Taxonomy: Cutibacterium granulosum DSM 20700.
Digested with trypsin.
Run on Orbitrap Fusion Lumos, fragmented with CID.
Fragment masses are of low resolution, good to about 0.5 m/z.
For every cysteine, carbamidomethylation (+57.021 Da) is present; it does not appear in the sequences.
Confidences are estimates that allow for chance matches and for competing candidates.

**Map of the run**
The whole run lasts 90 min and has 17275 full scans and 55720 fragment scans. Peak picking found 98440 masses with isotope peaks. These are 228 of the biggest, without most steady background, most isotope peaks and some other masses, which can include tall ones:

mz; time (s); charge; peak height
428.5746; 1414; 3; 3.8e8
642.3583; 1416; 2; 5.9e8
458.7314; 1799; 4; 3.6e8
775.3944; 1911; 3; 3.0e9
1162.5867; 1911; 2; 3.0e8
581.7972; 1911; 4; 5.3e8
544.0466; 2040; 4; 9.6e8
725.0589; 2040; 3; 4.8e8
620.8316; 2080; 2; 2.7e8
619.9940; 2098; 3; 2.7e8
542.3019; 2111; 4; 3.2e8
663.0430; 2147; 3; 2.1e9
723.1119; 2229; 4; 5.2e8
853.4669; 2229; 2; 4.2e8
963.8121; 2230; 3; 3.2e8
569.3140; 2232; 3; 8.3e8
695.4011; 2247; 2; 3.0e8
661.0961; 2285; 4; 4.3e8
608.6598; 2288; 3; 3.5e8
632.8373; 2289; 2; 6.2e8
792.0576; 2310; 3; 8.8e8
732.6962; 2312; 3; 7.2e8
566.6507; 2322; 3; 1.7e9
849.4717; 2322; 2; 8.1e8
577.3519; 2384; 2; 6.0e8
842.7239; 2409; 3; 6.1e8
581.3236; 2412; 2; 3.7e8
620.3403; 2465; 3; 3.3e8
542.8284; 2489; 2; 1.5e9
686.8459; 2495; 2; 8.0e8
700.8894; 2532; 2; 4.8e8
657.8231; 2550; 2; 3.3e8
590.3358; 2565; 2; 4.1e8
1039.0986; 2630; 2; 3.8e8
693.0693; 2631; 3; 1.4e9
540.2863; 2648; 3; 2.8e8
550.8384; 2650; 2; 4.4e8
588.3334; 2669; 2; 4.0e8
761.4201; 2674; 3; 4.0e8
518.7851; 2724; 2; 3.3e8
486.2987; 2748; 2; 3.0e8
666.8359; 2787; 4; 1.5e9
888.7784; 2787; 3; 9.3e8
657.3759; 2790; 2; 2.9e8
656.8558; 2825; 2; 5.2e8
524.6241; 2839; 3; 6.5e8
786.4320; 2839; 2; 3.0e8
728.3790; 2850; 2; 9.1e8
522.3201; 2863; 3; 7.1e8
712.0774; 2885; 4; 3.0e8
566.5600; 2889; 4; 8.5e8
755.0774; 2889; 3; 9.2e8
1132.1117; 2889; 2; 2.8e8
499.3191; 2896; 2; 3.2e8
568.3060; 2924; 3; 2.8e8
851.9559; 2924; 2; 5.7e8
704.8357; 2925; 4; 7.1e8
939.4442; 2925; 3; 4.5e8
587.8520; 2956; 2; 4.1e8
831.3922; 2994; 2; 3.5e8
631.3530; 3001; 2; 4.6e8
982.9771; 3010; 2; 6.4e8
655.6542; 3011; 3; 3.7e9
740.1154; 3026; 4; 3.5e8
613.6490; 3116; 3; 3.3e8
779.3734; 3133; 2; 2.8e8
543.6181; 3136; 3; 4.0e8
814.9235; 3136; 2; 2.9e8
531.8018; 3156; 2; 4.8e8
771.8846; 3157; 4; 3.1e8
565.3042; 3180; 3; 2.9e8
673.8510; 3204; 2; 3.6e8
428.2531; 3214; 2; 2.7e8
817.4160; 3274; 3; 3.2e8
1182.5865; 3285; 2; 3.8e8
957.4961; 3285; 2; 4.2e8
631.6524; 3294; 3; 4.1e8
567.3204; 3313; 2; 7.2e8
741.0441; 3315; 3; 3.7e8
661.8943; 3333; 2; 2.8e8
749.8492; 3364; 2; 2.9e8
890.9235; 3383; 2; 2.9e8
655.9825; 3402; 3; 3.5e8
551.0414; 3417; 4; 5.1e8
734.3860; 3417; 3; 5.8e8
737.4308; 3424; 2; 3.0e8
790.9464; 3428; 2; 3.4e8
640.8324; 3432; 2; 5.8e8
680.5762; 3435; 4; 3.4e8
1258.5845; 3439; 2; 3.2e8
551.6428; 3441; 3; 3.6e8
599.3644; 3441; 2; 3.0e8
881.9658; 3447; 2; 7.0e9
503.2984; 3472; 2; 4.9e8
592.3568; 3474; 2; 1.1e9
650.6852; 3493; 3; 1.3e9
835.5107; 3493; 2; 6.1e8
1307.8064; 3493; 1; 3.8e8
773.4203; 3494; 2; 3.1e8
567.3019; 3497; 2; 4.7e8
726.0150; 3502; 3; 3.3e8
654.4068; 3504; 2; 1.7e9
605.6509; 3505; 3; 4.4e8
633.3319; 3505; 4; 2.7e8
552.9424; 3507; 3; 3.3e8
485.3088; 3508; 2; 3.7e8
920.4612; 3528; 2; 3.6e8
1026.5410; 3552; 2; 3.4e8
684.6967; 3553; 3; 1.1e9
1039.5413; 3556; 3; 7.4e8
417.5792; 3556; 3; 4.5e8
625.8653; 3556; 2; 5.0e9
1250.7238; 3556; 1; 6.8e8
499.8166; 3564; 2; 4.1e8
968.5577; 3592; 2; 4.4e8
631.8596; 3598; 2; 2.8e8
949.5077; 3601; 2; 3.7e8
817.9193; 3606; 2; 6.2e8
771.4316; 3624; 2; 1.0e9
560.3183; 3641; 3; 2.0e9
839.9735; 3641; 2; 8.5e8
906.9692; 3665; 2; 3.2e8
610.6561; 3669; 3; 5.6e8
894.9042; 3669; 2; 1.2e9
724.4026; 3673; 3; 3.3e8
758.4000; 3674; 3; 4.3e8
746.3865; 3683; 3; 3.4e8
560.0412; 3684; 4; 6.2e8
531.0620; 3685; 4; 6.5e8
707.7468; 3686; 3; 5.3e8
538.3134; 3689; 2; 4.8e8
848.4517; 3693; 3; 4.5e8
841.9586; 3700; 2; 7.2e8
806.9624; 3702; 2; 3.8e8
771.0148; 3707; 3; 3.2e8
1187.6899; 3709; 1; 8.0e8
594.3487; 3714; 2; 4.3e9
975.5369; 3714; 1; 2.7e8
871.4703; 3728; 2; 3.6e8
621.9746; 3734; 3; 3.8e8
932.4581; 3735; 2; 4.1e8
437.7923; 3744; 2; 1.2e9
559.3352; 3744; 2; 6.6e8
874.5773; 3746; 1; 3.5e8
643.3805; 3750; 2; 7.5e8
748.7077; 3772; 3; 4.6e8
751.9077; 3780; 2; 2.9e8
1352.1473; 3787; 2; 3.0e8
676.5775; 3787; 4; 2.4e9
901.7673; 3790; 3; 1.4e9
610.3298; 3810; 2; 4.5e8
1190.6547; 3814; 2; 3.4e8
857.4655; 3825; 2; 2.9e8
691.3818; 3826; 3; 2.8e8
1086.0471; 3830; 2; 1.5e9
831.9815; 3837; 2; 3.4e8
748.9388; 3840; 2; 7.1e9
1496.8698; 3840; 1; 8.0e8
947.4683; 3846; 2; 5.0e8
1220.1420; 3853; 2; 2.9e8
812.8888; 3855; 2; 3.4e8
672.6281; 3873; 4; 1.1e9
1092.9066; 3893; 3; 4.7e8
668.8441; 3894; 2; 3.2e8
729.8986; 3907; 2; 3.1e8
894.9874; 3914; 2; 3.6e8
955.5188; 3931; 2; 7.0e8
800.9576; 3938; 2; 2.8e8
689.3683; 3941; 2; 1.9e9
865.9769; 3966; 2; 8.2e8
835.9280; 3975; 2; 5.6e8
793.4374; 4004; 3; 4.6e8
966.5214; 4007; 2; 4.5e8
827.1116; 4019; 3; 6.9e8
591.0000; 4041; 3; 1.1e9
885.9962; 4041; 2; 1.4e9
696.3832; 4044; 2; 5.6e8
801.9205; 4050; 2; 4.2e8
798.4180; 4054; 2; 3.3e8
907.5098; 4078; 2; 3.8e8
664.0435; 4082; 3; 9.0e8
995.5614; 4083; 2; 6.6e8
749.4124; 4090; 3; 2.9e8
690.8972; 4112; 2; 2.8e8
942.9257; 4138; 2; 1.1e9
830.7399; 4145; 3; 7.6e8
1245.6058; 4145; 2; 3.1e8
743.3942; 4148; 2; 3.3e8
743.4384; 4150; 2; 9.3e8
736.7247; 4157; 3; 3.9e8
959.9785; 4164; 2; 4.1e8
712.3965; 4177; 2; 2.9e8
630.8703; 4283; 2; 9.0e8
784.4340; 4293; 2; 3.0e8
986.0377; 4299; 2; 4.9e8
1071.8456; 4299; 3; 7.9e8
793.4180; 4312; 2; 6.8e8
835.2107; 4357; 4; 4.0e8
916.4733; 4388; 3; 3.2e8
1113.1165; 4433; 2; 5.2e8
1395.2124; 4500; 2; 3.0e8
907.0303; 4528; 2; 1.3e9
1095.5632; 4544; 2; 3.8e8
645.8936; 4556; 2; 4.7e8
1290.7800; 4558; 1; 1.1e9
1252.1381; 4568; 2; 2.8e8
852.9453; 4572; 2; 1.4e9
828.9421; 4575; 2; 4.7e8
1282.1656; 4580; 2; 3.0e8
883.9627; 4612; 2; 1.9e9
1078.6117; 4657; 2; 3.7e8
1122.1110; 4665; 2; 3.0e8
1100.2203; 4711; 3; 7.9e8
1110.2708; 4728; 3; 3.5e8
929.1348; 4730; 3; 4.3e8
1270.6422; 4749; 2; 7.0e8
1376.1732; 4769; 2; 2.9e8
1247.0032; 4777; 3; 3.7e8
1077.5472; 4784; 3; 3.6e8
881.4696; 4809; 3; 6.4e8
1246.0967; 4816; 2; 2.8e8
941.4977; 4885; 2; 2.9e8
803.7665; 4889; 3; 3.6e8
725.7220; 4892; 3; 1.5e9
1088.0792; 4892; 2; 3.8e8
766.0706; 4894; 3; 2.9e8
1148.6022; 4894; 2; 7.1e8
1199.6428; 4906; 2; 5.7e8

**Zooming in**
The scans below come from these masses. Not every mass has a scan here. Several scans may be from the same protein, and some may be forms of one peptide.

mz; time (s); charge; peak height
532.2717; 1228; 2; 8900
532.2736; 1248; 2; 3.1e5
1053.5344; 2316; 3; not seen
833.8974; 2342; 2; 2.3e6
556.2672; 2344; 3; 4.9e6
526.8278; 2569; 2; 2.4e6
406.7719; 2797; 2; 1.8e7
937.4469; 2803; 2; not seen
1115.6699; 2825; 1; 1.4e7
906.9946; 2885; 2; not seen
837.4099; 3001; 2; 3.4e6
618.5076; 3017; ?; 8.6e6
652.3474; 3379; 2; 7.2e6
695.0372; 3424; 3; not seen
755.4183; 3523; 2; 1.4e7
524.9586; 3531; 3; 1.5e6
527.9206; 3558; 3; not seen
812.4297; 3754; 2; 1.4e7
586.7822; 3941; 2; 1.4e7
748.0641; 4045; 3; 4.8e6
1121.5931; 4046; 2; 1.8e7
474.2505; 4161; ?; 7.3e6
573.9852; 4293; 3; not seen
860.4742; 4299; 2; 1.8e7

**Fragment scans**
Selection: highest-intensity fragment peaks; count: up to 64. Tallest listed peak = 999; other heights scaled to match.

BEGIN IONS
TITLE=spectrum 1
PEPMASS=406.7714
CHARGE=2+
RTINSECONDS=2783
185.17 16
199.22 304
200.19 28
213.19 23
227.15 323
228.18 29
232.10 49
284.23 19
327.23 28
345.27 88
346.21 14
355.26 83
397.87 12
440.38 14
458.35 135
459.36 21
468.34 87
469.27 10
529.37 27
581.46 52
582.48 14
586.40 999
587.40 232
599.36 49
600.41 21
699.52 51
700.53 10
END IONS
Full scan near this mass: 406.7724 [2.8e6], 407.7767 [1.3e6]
Fragment ions: 232.10 y2 +GR, 345.27 y3 +L, 458.35 y4 +L, 529.37 y5 +A, 586.40 y6 +G, 699.52 y7 +L, 227.15 b2 +IL, 284.23 b3 +G, 355.26 b4 +A, 468.34 b5 +L, 581.46 b6 +L, 199.22 a2, 459.36 y4 isotope, 469.27 b5 isotope, 582.48 b6 isotope, 587.40 y6 isotope, 700.53 y7 isotope
Assignment: ILGALLGR
Confidence in the match: 0.99
Next best: n/a
From: phosphomannomutase (H641_04518, U1FBP0)

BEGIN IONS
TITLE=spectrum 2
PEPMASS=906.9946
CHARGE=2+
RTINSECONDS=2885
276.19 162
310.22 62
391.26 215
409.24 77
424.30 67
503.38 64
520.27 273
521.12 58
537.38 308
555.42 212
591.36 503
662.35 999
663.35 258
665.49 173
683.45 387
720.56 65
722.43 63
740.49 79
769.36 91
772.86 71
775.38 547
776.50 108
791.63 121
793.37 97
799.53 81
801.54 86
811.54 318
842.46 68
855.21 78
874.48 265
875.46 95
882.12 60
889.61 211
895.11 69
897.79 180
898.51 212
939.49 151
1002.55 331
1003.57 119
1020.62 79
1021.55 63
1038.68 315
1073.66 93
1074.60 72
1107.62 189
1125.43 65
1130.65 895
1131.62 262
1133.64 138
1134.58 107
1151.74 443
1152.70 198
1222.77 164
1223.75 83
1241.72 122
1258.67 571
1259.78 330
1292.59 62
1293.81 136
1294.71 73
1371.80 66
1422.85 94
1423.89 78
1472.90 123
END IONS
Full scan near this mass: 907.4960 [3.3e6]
Fragment ions: 276.19 y2 +TR, 391.26 y3 +D, 520.27 y4 +E, 591.36 y5 +A, 662.35 y6 +A, 775.38 y7 +I, 874.48 y8 +V, 1002.55 y9 +Q, 1073.66 y10 +A, 1130.65 y11 +G, 1258.67 y12 +Q, 1371.80 y13 +L, 1472.90 y14 +T, 555.42 b5, 683.45 b6 +Q, 740.49 b7 +G, 811.54 b8 +A, 939.49 b9 +Q, 1038.68 b10 +V, 1151.74 b11 +I, 1222.77 b12 +A, 1293.81 b13 +A, 1422.85 b14 +E, 503.38 y4-17, 1241.72 y12-17, 424.30 b4-18, 665.49 b6-18, 722.43 b7-18, 1020.62 b10-18, 1133.64 b11-18, 537.38 b5-18 or y10^2, 521.12 y4 isotope, 663.35 y6 isotope, 776.50 y7 isotope, 875.46 y8 isotope, 1003.57 y9 isotope, 1074.60 y10 isotope, 1131.62 y11 isotope, 1134.58 b11-18 isotope, 1152.70 b11 isotope, 1223.75 b12 isotope, 1259.78 y12 isotope, 1294.71 b13 isotope, 1423.89 b14 isotope
Assignment: LVQTLQGAQVIAAEDTR
Confidence in the match: 0.99
Next best: n/a
From: Ribosomal RNA small subunit methyltransferase I (rsmI, U1F766)

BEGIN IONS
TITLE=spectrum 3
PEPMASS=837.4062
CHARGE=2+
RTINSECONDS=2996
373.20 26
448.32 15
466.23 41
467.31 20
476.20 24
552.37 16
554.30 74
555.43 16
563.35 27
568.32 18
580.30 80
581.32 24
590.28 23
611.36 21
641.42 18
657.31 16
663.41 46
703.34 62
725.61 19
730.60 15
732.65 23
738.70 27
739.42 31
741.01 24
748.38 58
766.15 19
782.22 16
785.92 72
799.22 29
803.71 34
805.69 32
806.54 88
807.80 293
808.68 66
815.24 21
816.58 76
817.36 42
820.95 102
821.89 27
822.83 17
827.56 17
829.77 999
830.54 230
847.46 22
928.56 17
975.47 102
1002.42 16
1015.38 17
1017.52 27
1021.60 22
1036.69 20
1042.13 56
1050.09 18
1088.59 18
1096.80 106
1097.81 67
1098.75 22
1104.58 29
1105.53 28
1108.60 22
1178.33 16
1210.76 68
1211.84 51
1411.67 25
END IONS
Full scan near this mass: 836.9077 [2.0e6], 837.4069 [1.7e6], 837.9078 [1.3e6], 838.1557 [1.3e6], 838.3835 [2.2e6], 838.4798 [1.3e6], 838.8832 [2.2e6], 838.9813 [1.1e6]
Fragment ions: none made
Assignment: none found

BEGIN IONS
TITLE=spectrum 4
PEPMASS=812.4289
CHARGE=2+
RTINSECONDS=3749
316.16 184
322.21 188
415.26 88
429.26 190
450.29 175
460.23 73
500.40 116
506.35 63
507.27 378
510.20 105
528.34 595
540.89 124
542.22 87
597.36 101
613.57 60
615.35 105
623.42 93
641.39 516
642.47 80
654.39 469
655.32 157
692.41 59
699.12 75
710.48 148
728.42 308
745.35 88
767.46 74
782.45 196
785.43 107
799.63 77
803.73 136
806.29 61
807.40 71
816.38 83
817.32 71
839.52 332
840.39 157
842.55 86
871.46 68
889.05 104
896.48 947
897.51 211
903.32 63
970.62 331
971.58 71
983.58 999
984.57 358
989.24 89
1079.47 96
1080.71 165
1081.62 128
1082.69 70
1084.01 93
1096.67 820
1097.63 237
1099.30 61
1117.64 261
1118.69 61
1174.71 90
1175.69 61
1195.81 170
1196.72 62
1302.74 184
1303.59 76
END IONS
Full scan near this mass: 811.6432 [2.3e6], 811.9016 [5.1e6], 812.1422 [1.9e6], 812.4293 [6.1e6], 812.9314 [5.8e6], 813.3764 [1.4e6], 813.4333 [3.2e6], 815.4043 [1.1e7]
Fragment ions: 322.21 y2 +FR, 450.29 y3 +Q, 507.27 y4 +G, 654.39 y5 +F, 782.45 y6 +Q, 839.52 y7 +G, 896.48 y8 +G, 983.58 y9 +S, 1096.67 y10 +I, 1195.81 y11 +V, 316.16 b3 +TDV, 429.26 b4 +L, 528.34 b5 +V, 641.39 b6 +I, 728.42 b7 +S, 785.43 b8 +G, 842.55 b9 +G, 970.62 b10 +Q, 1117.64 b11 +F, 1174.71 b12 +G, 1302.74 b13 +Q, 623.42 b6-18, 710.48 b7-18, 767.46 b8-18, 500.40 a5, 613.57 a6, 803.73 prec-18^2, 642.47 b6 isotope, 655.32 y5 isotope, 840.39 y7 isotope, 897.51 y8 isotope, 971.58 b10 isotope, 984.57 y9 isotope, 1097.63 y10 isotope, 1118.69 b11 isotope, 1175.69 b12 isotope, 1196.72 y11 isotope, 1303.59 b13 isotope
Assignment: TDVLVISGGQFGQFR
Confidence in the match: 0.99
Next best: n/a
From: phosphomannomutase (H641_04518, U1FBP0)

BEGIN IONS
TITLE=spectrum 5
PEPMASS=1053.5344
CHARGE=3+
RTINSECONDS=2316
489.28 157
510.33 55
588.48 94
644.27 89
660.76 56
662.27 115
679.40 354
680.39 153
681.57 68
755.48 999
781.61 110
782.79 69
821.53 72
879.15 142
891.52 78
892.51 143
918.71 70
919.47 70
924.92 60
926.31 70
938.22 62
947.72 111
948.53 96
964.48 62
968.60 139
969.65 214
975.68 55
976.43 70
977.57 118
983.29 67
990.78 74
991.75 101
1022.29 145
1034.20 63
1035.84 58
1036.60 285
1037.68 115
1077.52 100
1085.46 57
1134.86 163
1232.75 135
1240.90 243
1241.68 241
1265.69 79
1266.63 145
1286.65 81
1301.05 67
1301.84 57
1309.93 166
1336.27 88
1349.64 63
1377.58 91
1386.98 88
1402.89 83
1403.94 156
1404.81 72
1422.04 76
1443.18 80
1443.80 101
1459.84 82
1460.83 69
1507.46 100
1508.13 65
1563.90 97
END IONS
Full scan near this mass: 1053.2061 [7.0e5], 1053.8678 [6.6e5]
Fragment ions: none made
Assignment: unidentified

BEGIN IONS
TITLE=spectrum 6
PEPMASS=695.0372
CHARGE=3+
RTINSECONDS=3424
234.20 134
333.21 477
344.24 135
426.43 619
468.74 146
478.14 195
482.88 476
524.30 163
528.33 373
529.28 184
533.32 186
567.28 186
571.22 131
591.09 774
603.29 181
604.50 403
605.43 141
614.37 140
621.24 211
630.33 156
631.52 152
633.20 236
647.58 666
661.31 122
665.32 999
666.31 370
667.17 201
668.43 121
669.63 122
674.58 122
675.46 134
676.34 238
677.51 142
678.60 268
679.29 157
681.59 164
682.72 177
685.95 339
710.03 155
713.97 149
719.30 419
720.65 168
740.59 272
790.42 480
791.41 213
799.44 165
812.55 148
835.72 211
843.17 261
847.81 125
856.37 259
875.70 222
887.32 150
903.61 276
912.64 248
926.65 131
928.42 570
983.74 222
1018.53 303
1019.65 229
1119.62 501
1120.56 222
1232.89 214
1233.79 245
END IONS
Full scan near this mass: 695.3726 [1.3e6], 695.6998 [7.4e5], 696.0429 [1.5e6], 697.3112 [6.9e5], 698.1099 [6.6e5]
Fragment ions: 234.20 y2 +SK, 604.50 y6, 719.30 y7 +D, 790.42 y8 +A, 903.61 y9 +L, 1018.53 y10 +D, 1119.62 y11 +T, 710.03 y13^2 +WL, 528.33 b5, 665.32 b6 +H, 333.21 b6^2, 426.43 b7^2 +W, 482.88 b8^2 +L, 533.32 b9^2 +T, 591.09 b10^2 +D, 647.58 b11^2 +L, 682.72 b12^2 +A, 740.59 b13^2 +D, 812.55 b15^2 +SG, 524.30 b9-18^2, 605.43 y6 isotope, 666.31 b6 isotope, 791.41 y8 isotope, 1019.65 y10 isotope, 1120.56 y11 isotope
Assignment: RQTAAHWLTDLADSGLISK
Confidence in the match: 0.99
Next best: n/a
From: Fido domain-containing protein (H641_07817, U1GBP4)

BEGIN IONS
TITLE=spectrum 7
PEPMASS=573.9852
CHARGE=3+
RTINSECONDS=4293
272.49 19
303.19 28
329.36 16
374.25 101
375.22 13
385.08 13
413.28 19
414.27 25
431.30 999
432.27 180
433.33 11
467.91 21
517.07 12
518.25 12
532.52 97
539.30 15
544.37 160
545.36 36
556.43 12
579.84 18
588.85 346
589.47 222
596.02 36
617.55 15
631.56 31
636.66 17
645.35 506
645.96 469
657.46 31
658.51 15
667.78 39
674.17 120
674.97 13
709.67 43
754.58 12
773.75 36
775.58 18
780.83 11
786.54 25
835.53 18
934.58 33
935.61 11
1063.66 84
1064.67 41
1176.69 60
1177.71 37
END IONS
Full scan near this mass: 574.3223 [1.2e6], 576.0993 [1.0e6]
Fragment ions: 303.19 y2 +QR, 374.25 y3 +A, 431.30 y4 +G, 544.37 y5 +L, 657.46 y6 +I, 786.54 y7 +E, 835.53 b8, 934.58 b9 +V, 467.91 b9^2, 1063.66 b10 +E, 532.52 b10^2, 1176.69 b11 +I, 588.85 b11^2, 645.35 b12^2 +L, 674.17 b13^2 +G, 773.75 b15^2 +AQ, 414.27 y4-17, 596.02 y11-18^2, 631.56 b6-18, 375.22 y3 isotope, 432.27 y4 isotope, 545.36 y5 isotope, 658.51 y6 isotope, 935.61 b9 isotope, 1064.67 b10 isotope, 1177.71 b11 isotope
Assignment: VADLLHDAVEILGAQR
Confidence in the match: 0.99
Next best: n/a
From: Ribosomal RNA small subunit methyltransferase I (rsmI, U1F766)

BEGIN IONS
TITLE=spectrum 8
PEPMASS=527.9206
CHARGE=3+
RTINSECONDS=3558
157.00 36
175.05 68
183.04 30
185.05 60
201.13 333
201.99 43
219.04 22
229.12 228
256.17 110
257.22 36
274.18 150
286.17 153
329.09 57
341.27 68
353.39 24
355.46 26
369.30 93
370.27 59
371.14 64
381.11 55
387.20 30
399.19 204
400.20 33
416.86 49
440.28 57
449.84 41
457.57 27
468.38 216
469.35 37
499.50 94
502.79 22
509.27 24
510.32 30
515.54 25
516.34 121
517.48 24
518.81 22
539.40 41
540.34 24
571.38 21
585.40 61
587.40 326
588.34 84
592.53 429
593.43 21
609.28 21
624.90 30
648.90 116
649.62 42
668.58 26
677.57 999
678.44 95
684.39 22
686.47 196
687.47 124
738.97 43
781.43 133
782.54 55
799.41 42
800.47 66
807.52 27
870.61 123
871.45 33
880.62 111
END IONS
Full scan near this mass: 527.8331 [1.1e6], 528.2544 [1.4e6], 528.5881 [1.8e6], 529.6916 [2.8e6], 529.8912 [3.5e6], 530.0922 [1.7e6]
Fragment ions: 175.05 y1 +R, 329.09 y3 +GP, 499.50 y8^2, 592.53 y9^2 +W, 648.90 y10^2 +L, 677.57 y11^2 +G, 229.12 b2 +DL, 286.17 b3 +G, 399.19 b4 +L, 585.40 b5 +W, 201.13 a2, 400.20 b4 isotope
Assignment: DLGLWEDHTWGPR
Confidence in the match: 0.99
Next best: n/a
From: phosphomannomutase (H641_04518, U1FBP0)

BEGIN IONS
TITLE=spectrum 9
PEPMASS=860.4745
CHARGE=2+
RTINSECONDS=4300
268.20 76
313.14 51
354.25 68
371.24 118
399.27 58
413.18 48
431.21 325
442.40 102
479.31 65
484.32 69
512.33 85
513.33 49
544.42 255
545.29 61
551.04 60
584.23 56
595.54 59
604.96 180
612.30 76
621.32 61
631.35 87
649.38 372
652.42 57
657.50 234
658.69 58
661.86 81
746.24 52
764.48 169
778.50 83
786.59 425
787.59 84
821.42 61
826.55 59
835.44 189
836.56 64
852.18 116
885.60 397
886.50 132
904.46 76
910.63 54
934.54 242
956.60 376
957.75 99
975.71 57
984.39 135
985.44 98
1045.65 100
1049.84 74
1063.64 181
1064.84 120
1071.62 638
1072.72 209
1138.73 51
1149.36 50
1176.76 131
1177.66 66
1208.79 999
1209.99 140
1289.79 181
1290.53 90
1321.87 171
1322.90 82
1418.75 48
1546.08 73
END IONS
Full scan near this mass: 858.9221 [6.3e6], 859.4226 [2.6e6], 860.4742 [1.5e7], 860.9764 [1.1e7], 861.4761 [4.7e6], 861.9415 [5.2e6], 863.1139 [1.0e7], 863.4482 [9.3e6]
The same neutral mass as scan 7, at another charge and at about the same time. The peaks in common include that scan's b8, b9, b10, b11, y4, y5, y6 and y7.
Fragment ions: 431.21 y4, 544.42 y5 +L, 657.50 y6 +I, 786.59 y7 +E, 885.60 y8 +V, 956.60 y9 +A, 1071.62 y10 +D, 1208.79 y11 +H, 604.96 y11^2, 1321.87 y12 +L, 399.27 b4, 512.33 b5 +L, 649.38 b6 +H, 764.48 b7 +D, 835.44 b8 +A, 934.54 b9 +V, 1063.64 b10 +E, 1176.76 b11 +I, 1289.79 b12 +L, 1546.08 b15 +GAQ, 652.42 y12-18^2, 268.20 b3-18, 631.35 b6-18, 1045.65 b10-18, 371.24 a4, 484.32 a5, 621.32 a6, 545.29 y5 isotope, 658.69 y6 isotope, 787.59 y7 isotope, 836.56 b8 isotope, 886.50 y8 isotope, 957.75 y9 isotope, 1064.84 b10 isotope, 1072.72 y10 isotope, 1177.66 b11 isotope, 1209.99 y11 isotope, 1322.90 y12 isotope
Assignment: VADLLHDAVEILGAQR
Confidence in the match: 0.99
Next best: n/a
From: Ribosomal RNA small subunit methyltransferase I (rsmI, U1F766)

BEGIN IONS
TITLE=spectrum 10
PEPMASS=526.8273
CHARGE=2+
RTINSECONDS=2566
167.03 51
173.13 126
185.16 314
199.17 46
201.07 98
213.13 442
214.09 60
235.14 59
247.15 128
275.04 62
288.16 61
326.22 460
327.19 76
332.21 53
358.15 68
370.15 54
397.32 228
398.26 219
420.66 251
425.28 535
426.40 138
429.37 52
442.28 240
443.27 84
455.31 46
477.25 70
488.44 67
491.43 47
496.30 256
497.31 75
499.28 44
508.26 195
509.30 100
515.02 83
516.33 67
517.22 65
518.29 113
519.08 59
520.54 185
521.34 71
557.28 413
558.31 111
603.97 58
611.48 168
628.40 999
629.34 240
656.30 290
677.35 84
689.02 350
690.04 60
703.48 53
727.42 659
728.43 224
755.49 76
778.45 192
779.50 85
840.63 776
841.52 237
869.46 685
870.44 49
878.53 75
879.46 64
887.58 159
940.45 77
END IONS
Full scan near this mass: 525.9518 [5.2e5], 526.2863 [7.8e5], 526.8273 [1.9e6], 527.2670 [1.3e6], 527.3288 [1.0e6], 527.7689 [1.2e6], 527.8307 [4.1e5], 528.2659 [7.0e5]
Fragment ions: 442.28 y4, 557.28 y5 +D, 628.40 y6 +A, 727.42 y7 +V, 840.63 y8 +L, 420.66 y8^2, 477.25 y9^2 +L, 213.13 b2 +VL, 326.22 b3 +L, 425.28 b4 +V, 496.30 b5 +A, 611.48 b6 +D, 779.50 b8 +PA, 878.53 b9 +V, 185.16 a2, 397.32 a4, 426.40 b4 isotope, 443.27 y4 isotope, 497.31 b5 isotope, 558.31 y5 isotope, 629.34 y6 isotope, 728.43 y7 isotope, 841.52 y8 isotope
Assignment: VLLVADPAVR
Confidence in the match: 0.99
Next best: n/a
From: Cytidylate kinase (cmk, U1FG01)

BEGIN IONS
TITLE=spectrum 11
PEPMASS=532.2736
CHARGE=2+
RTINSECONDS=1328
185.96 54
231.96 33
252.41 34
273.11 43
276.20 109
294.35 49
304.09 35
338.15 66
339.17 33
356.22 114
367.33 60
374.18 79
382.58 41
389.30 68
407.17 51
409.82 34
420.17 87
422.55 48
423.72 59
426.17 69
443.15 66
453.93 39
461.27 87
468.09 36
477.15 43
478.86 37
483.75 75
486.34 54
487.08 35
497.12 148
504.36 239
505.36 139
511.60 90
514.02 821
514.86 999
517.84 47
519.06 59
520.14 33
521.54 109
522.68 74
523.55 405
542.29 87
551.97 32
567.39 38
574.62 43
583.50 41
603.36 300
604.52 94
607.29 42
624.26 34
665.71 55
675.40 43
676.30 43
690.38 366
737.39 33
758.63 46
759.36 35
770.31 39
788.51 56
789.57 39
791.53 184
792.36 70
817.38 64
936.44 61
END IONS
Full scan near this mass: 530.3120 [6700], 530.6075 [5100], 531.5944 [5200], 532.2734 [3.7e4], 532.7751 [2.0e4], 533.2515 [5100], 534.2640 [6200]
Fragment ions: 276.20 y2 +TR, 389.30 y3 +I, 504.36 y4 +D, 603.36 y5 +V, 690.38 y6 +S, 791.53 y7 +T, 497.12 y10^2 +GGS, 273.11 b4, 374.18 b5 +T, 461.27 b6 +S, 675.40 b8 +VD, 788.51 b9 +I, 486.34 y4-18, 356.22 b5-18, 443.15 b6-18, 542.29 b7-18, 770.31 b9-18, 523.55 prec-18^2, 604.52 y5 isotope, 792.36 y7 isotope
Assignment: AGGSTSVDITR
Confidence in the match: 0.99
Next best: n/a
From: phosphomannomutase (H641_04518, U1FBP0)

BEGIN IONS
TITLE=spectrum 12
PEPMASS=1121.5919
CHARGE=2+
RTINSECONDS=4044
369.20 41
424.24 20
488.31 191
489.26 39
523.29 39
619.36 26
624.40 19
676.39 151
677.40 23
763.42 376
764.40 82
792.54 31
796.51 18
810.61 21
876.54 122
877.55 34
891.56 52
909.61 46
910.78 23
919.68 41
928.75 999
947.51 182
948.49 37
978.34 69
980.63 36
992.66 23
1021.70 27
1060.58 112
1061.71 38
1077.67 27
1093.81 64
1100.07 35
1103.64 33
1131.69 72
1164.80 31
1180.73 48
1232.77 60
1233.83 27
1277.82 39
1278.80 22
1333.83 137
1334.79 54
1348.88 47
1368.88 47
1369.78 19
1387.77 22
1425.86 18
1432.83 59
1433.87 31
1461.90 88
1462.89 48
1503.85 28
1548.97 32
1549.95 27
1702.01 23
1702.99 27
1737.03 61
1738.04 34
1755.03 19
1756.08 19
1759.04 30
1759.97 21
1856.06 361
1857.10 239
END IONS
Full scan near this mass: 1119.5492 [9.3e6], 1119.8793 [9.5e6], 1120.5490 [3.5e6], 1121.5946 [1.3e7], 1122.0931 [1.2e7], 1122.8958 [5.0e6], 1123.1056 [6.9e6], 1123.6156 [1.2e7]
Fragment ions: 488.31 y4, 619.36 y5 +M, 676.39 y6 +G, 763.42 y7 +S, 876.54 y8 +I, 947.51 y9 +A, 1060.58 y10 +L, 1131.69 y11 +A, 1232.77 y12 +T, 1333.83 y13 +T, 1432.83 y14 +V, 1503.85 y15 +A, 1702.01 y17 +PT, 1759.04 y18 +G, 1856.06 y19 +P, 928.75 y19^2, 978.34 y20^2 +V, 1021.70 y21^2 +S, 810.61 b9, 909.61 b10 +V, 1755.03 b19, 369.20 b4-18, 523.29 b6-18, 792.54 b9-18, 891.56 b10-18, 992.66 b11-18, 1093.81 b12-18, 1164.80 b13-18, 1277.82 b14-18, 1348.88 b15-18, 1461.90 b16-18, 1548.97 b17-18, 1737.03 b19-18, 489.26 y4 isotope, 677.40 y6 isotope, 764.40 y7 isotope, 877.55 y8 isotope, 910.78 b10 isotope, 948.49 y9 isotope, 1061.71 y10 isotope, 1233.83 y12 isotope, 1334.79 y13 isotope, 1433.87 y14 isotope, 1462.89 b16-18 isotope, 1702.99 y17 isotope, 1756.08 b19 isotope, 1759.97 y18 isotope, 1857.10 y19 isotope
Assignment: VTSVPGPTAVTTALAISGMPTDR
Confidence in the match: 0.99
Next best: n/a
From: Ribosomal RNA small subunit methyltransferase I (rsmI, U1F766)

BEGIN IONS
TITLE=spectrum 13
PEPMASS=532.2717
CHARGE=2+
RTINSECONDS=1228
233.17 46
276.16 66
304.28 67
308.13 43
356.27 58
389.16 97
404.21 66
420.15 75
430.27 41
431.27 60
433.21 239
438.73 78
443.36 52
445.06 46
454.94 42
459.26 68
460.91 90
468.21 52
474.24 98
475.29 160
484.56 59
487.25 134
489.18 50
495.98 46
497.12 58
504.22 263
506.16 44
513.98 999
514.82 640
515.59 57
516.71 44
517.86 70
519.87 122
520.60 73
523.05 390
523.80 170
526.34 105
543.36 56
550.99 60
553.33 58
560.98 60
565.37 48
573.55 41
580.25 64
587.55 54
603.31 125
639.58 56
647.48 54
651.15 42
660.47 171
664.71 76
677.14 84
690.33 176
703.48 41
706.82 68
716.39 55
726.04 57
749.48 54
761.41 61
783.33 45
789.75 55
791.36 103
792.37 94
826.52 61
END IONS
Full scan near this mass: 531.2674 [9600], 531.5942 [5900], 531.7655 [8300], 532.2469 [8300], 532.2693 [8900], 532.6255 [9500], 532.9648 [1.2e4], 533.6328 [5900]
Same precursor as scan 11, but 2 min earlier. Recurring here: scan 11's y2, y3, y4, y5, y6 and y7.
Fragment ions: 276.16 y2 +TR, 389.16 y3 +I, 504.22 y4 +D, 603.31 y5 +V, 690.33 y6 +S, 791.36 y7 +T, 487.25 y4-17, 523.05 prec-18^2
Assignment: AGGSTSVDITR
Confidence in the match: 0.99
Next best: n/a
From: phosphomannomutase (H641_04518, U1FBP0)

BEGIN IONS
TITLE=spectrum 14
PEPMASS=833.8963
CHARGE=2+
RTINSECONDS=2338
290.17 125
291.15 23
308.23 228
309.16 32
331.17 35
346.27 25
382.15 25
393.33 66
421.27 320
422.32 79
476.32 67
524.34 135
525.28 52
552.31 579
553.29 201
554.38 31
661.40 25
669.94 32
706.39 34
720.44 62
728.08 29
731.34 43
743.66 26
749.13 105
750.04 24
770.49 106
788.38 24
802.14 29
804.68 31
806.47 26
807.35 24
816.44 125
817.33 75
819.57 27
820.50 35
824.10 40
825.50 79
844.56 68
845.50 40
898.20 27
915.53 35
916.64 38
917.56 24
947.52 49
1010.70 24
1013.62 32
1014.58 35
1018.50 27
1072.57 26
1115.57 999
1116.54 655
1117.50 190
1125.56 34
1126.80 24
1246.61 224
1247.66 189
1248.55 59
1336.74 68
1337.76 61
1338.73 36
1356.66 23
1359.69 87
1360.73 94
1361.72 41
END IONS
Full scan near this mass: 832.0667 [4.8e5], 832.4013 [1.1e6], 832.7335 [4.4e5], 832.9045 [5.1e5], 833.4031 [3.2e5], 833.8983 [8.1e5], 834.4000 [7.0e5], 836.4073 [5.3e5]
Fragment ions: 947.52 y7, 1018.50 y8 +A, 1115.57 y9 +P, 1246.61 y10 +M, 1359.69 y11 +L, 749.13 y12^2 +H, 308.23 b3 +GLH, 421.27 b4 +L, 552.31 b5 +M, 720.44 b7 +PA, 770.49 y6-17, 290.17 b3-18, 393.33 a4, 524.34 a5, 422.32 b4 isotope, 553.29 b5 isotope, 1116.54 y9 isotope, 1247.66 y10 isotope
Assignment: GLHLMPACGTQYYR
Confidence in the match: 0.90
Next best: n/a
From: phosphomannomutase (H641_04518, U1FBP0)

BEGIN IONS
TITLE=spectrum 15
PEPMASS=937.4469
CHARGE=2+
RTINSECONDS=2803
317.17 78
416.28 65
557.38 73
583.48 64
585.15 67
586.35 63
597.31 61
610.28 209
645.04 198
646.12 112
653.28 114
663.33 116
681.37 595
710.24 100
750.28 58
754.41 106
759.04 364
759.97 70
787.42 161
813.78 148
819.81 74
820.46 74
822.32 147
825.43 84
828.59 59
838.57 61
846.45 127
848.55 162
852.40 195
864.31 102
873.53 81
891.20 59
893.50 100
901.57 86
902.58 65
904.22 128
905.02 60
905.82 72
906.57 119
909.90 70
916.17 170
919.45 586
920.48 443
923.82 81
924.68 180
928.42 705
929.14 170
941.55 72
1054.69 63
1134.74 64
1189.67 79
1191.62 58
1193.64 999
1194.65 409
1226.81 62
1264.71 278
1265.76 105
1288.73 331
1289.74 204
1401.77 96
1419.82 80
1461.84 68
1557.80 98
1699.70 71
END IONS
Fragment ions: 317.17 y3 +AAR, 848.55 y8, 1193.64 y11 +PTF, 597.31 y11^2, 1264.71 y12 +A, 1401.77 y13 +H, 759.04 y14^2 +D, 610.28 b6, 681.37 b7 +A, 1557.80 b15, 1699.70 b17 +AA, 663.33 b7-18, 653.28 a7, 928.42 prec-18^2, 1194.65 y11 isotope, 1265.76 y12 isotope
Assignment: GTAQDHAPTFAMLTDAAR
Confidence in the match: 0.90
Next best: n/a
From: Methyltransferase (L860_06365, A0A9X5R2Y1)

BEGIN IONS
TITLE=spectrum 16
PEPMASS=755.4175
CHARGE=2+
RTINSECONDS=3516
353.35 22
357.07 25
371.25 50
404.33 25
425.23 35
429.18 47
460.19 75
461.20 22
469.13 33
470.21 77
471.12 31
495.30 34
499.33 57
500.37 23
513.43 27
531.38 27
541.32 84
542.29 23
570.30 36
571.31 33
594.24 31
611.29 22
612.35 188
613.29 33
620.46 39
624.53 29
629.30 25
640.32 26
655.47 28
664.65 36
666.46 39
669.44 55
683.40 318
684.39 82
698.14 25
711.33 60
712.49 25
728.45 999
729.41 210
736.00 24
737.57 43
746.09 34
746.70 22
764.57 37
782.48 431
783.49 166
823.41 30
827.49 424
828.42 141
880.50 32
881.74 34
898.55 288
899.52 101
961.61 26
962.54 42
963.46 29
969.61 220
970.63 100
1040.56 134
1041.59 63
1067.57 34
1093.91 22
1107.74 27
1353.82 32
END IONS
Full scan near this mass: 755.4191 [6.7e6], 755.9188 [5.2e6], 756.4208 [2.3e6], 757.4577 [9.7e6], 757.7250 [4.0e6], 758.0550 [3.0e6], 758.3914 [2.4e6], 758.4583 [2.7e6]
Fragment ions: 728.45 y6, 827.49 y7 +V, 898.55 y8 +A, 969.61 y9 +A, 1040.56 y10 +A, 371.25 b4, 470.21 b5 +V, 541.32 b6 +A, 612.35 b7 +A, 683.40 b8 +A, 782.48 b9 +V, 1107.74 b12 +PDL, 499.33 y4-17, 711.33 y6-17, 880.50 y8-18, 353.35 b4-18, 513.43 a6, 471.12 b5 isotope, 500.37 y4-17 isotope, 542.29 b6 isotope, 684.39 b8 isotope, 712.49 y6-17 isotope, 729.41 y6 isotope, 783.49 b9 isotope, 828.42 y7 isotope, 899.52 y8 isotope, 970.63 y9 isotope, 1041.59 y10 isotope
Assignment: LAADVAAAVPDLEVR
Confidence in the match: 0.99
Next best: n/a
From: phosphomannomutase (H641_04518, U1FBP0)

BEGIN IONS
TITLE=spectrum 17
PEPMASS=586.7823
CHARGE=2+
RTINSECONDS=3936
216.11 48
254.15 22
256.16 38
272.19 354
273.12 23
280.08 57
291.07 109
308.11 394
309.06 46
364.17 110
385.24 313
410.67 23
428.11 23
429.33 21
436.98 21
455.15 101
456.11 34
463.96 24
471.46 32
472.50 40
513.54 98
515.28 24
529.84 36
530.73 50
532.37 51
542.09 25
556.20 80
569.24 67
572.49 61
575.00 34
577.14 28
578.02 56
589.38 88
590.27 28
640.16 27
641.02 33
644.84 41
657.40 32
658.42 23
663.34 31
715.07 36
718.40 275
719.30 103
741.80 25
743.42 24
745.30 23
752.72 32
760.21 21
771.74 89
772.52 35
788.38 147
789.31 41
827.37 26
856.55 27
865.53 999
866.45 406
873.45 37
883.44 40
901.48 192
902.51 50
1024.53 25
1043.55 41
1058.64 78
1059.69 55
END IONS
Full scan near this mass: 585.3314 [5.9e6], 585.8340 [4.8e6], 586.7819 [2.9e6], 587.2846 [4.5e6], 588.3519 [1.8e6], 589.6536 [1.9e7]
Fragment ions: 272.19 y2 +PR, 385.24 y3 +L, 532.37 y4 +F, 589.38 y5 +G, 718.40 y6 +E, 865.53 y7 +F, 513.54 y8^2 +C, 308.11 b2 +FC, 455.15 b3 +F, 788.38 b6 +EGF, 901.48 b7 +L, 254.15 y2-18, 515.28 y4-17, 291.07 b2-17, 883.44 b7-18, 280.08 a2, 873.45 a7, 456.11 b3 isotope, 590.27 y5 isotope, 719.30 y6 isotope, 789.31 b6 isotope, 866.45 y7 isotope, 902.51 b7 isotope
Assignment: FCFEGFLPR
Confidence in the match: 0.99
Next best: n/a
From: Ribosomal RNA small subunit methyltransferase I (rsmI, U1F766)

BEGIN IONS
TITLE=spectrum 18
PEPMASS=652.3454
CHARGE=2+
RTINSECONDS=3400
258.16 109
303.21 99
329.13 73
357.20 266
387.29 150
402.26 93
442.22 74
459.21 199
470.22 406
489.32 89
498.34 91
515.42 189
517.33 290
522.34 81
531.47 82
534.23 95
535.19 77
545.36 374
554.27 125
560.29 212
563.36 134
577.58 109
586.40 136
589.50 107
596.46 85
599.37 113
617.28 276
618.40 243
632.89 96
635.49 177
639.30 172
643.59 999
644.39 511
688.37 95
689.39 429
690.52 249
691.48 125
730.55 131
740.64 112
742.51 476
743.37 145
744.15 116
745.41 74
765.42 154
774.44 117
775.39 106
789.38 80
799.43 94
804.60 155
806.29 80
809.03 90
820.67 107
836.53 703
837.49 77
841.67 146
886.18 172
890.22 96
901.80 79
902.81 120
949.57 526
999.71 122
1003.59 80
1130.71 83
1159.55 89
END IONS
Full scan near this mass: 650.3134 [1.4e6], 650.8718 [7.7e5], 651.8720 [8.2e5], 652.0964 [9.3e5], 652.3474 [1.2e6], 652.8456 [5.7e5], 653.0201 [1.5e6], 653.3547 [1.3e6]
Fragment ions: none made
Assignment: no reliable match

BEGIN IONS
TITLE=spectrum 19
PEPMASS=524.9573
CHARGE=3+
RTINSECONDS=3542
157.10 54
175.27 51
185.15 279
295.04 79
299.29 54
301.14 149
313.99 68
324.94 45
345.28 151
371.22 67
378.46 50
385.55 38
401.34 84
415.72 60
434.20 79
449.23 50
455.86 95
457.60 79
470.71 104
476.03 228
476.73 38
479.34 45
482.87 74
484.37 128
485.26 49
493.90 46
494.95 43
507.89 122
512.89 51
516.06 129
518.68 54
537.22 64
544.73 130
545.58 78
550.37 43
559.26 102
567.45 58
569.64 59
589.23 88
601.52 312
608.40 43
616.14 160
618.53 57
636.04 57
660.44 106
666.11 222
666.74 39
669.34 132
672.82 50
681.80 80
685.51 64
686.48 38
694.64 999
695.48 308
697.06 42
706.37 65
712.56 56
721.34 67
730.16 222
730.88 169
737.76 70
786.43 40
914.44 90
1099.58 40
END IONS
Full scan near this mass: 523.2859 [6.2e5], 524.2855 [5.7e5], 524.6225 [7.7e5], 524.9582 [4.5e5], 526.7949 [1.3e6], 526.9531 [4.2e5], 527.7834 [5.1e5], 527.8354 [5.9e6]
Fragment ions: none made
Assignment: no reliable match

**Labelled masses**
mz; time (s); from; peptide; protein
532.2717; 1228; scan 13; AGGSTSVDITR; phosphomannomutase (U1FBP0)
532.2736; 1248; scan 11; AGGSTSVDITR; phosphomannomutase (U1FBP0)
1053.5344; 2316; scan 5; unknown; -
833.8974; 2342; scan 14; GLHLMPACGTQYYR; phosphomannomutase (U1FBP0)
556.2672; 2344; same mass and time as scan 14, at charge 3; GLHLMPACGTQYYR; phosphomannomutase (U1FBP0)
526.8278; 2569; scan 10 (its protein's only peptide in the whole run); VLLVADPAVR; cmk (rests on one peptide)
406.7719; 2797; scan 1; ILGALLGR; phosphomannomutase (U1FBP0)
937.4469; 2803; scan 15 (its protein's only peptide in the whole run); GTAQDHAPTFAMLTDAAR; Methyltransferase (A0A9X5R2Y1) (rests on one peptide)
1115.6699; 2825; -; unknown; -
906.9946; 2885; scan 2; LVQTLQGAQVIAAEDTR; rsmI
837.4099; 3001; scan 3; unknown; -
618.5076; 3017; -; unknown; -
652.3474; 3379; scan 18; unknown; -
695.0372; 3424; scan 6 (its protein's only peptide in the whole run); RQTAAHWLTDLADSGLISK; Fido domain-containing protein (U1GBP4) (rests on one peptide)
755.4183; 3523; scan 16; LAADVAAAVPDLEVR; phosphomannomutase (U1FBP0)
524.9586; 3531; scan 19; unknown; -
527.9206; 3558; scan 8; DLGLWEDHTWGPR; phosphomannomutase (U1FBP0)
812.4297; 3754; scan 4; TDVLVISGGQFGQFR; phosphomannomutase (U1FBP0)
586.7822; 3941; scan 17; FCFEGFLPR; rsmI
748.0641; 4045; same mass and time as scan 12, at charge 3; VTSVPGPTAVTTALAISGMPTDR; rsmI
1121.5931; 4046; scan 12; VTSVPGPTAVTTALAISGMPTDR; rsmI
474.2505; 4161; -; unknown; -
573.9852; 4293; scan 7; VADLLHDAVEILGAQR; rsmI
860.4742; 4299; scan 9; VADLLHDAVEILGAQR; rsmI

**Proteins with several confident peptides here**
- Scans 1, 4, 8, 11, 13, 14 and 16: 6 peptides of phosphomannomutase (H641_04518, U1FBP0). These scans cover residues 31-53, 69-82, 115-127 and 162-187 of its 253 residues.
- Scans 2, 7, 9, 12 and 17: 4 peptides of Ribosomal RNA small subunit methyltransferase I (rsmI, U1F766). These scans cover residues 19-35, 106-137 and 165-180 of its 295 residues.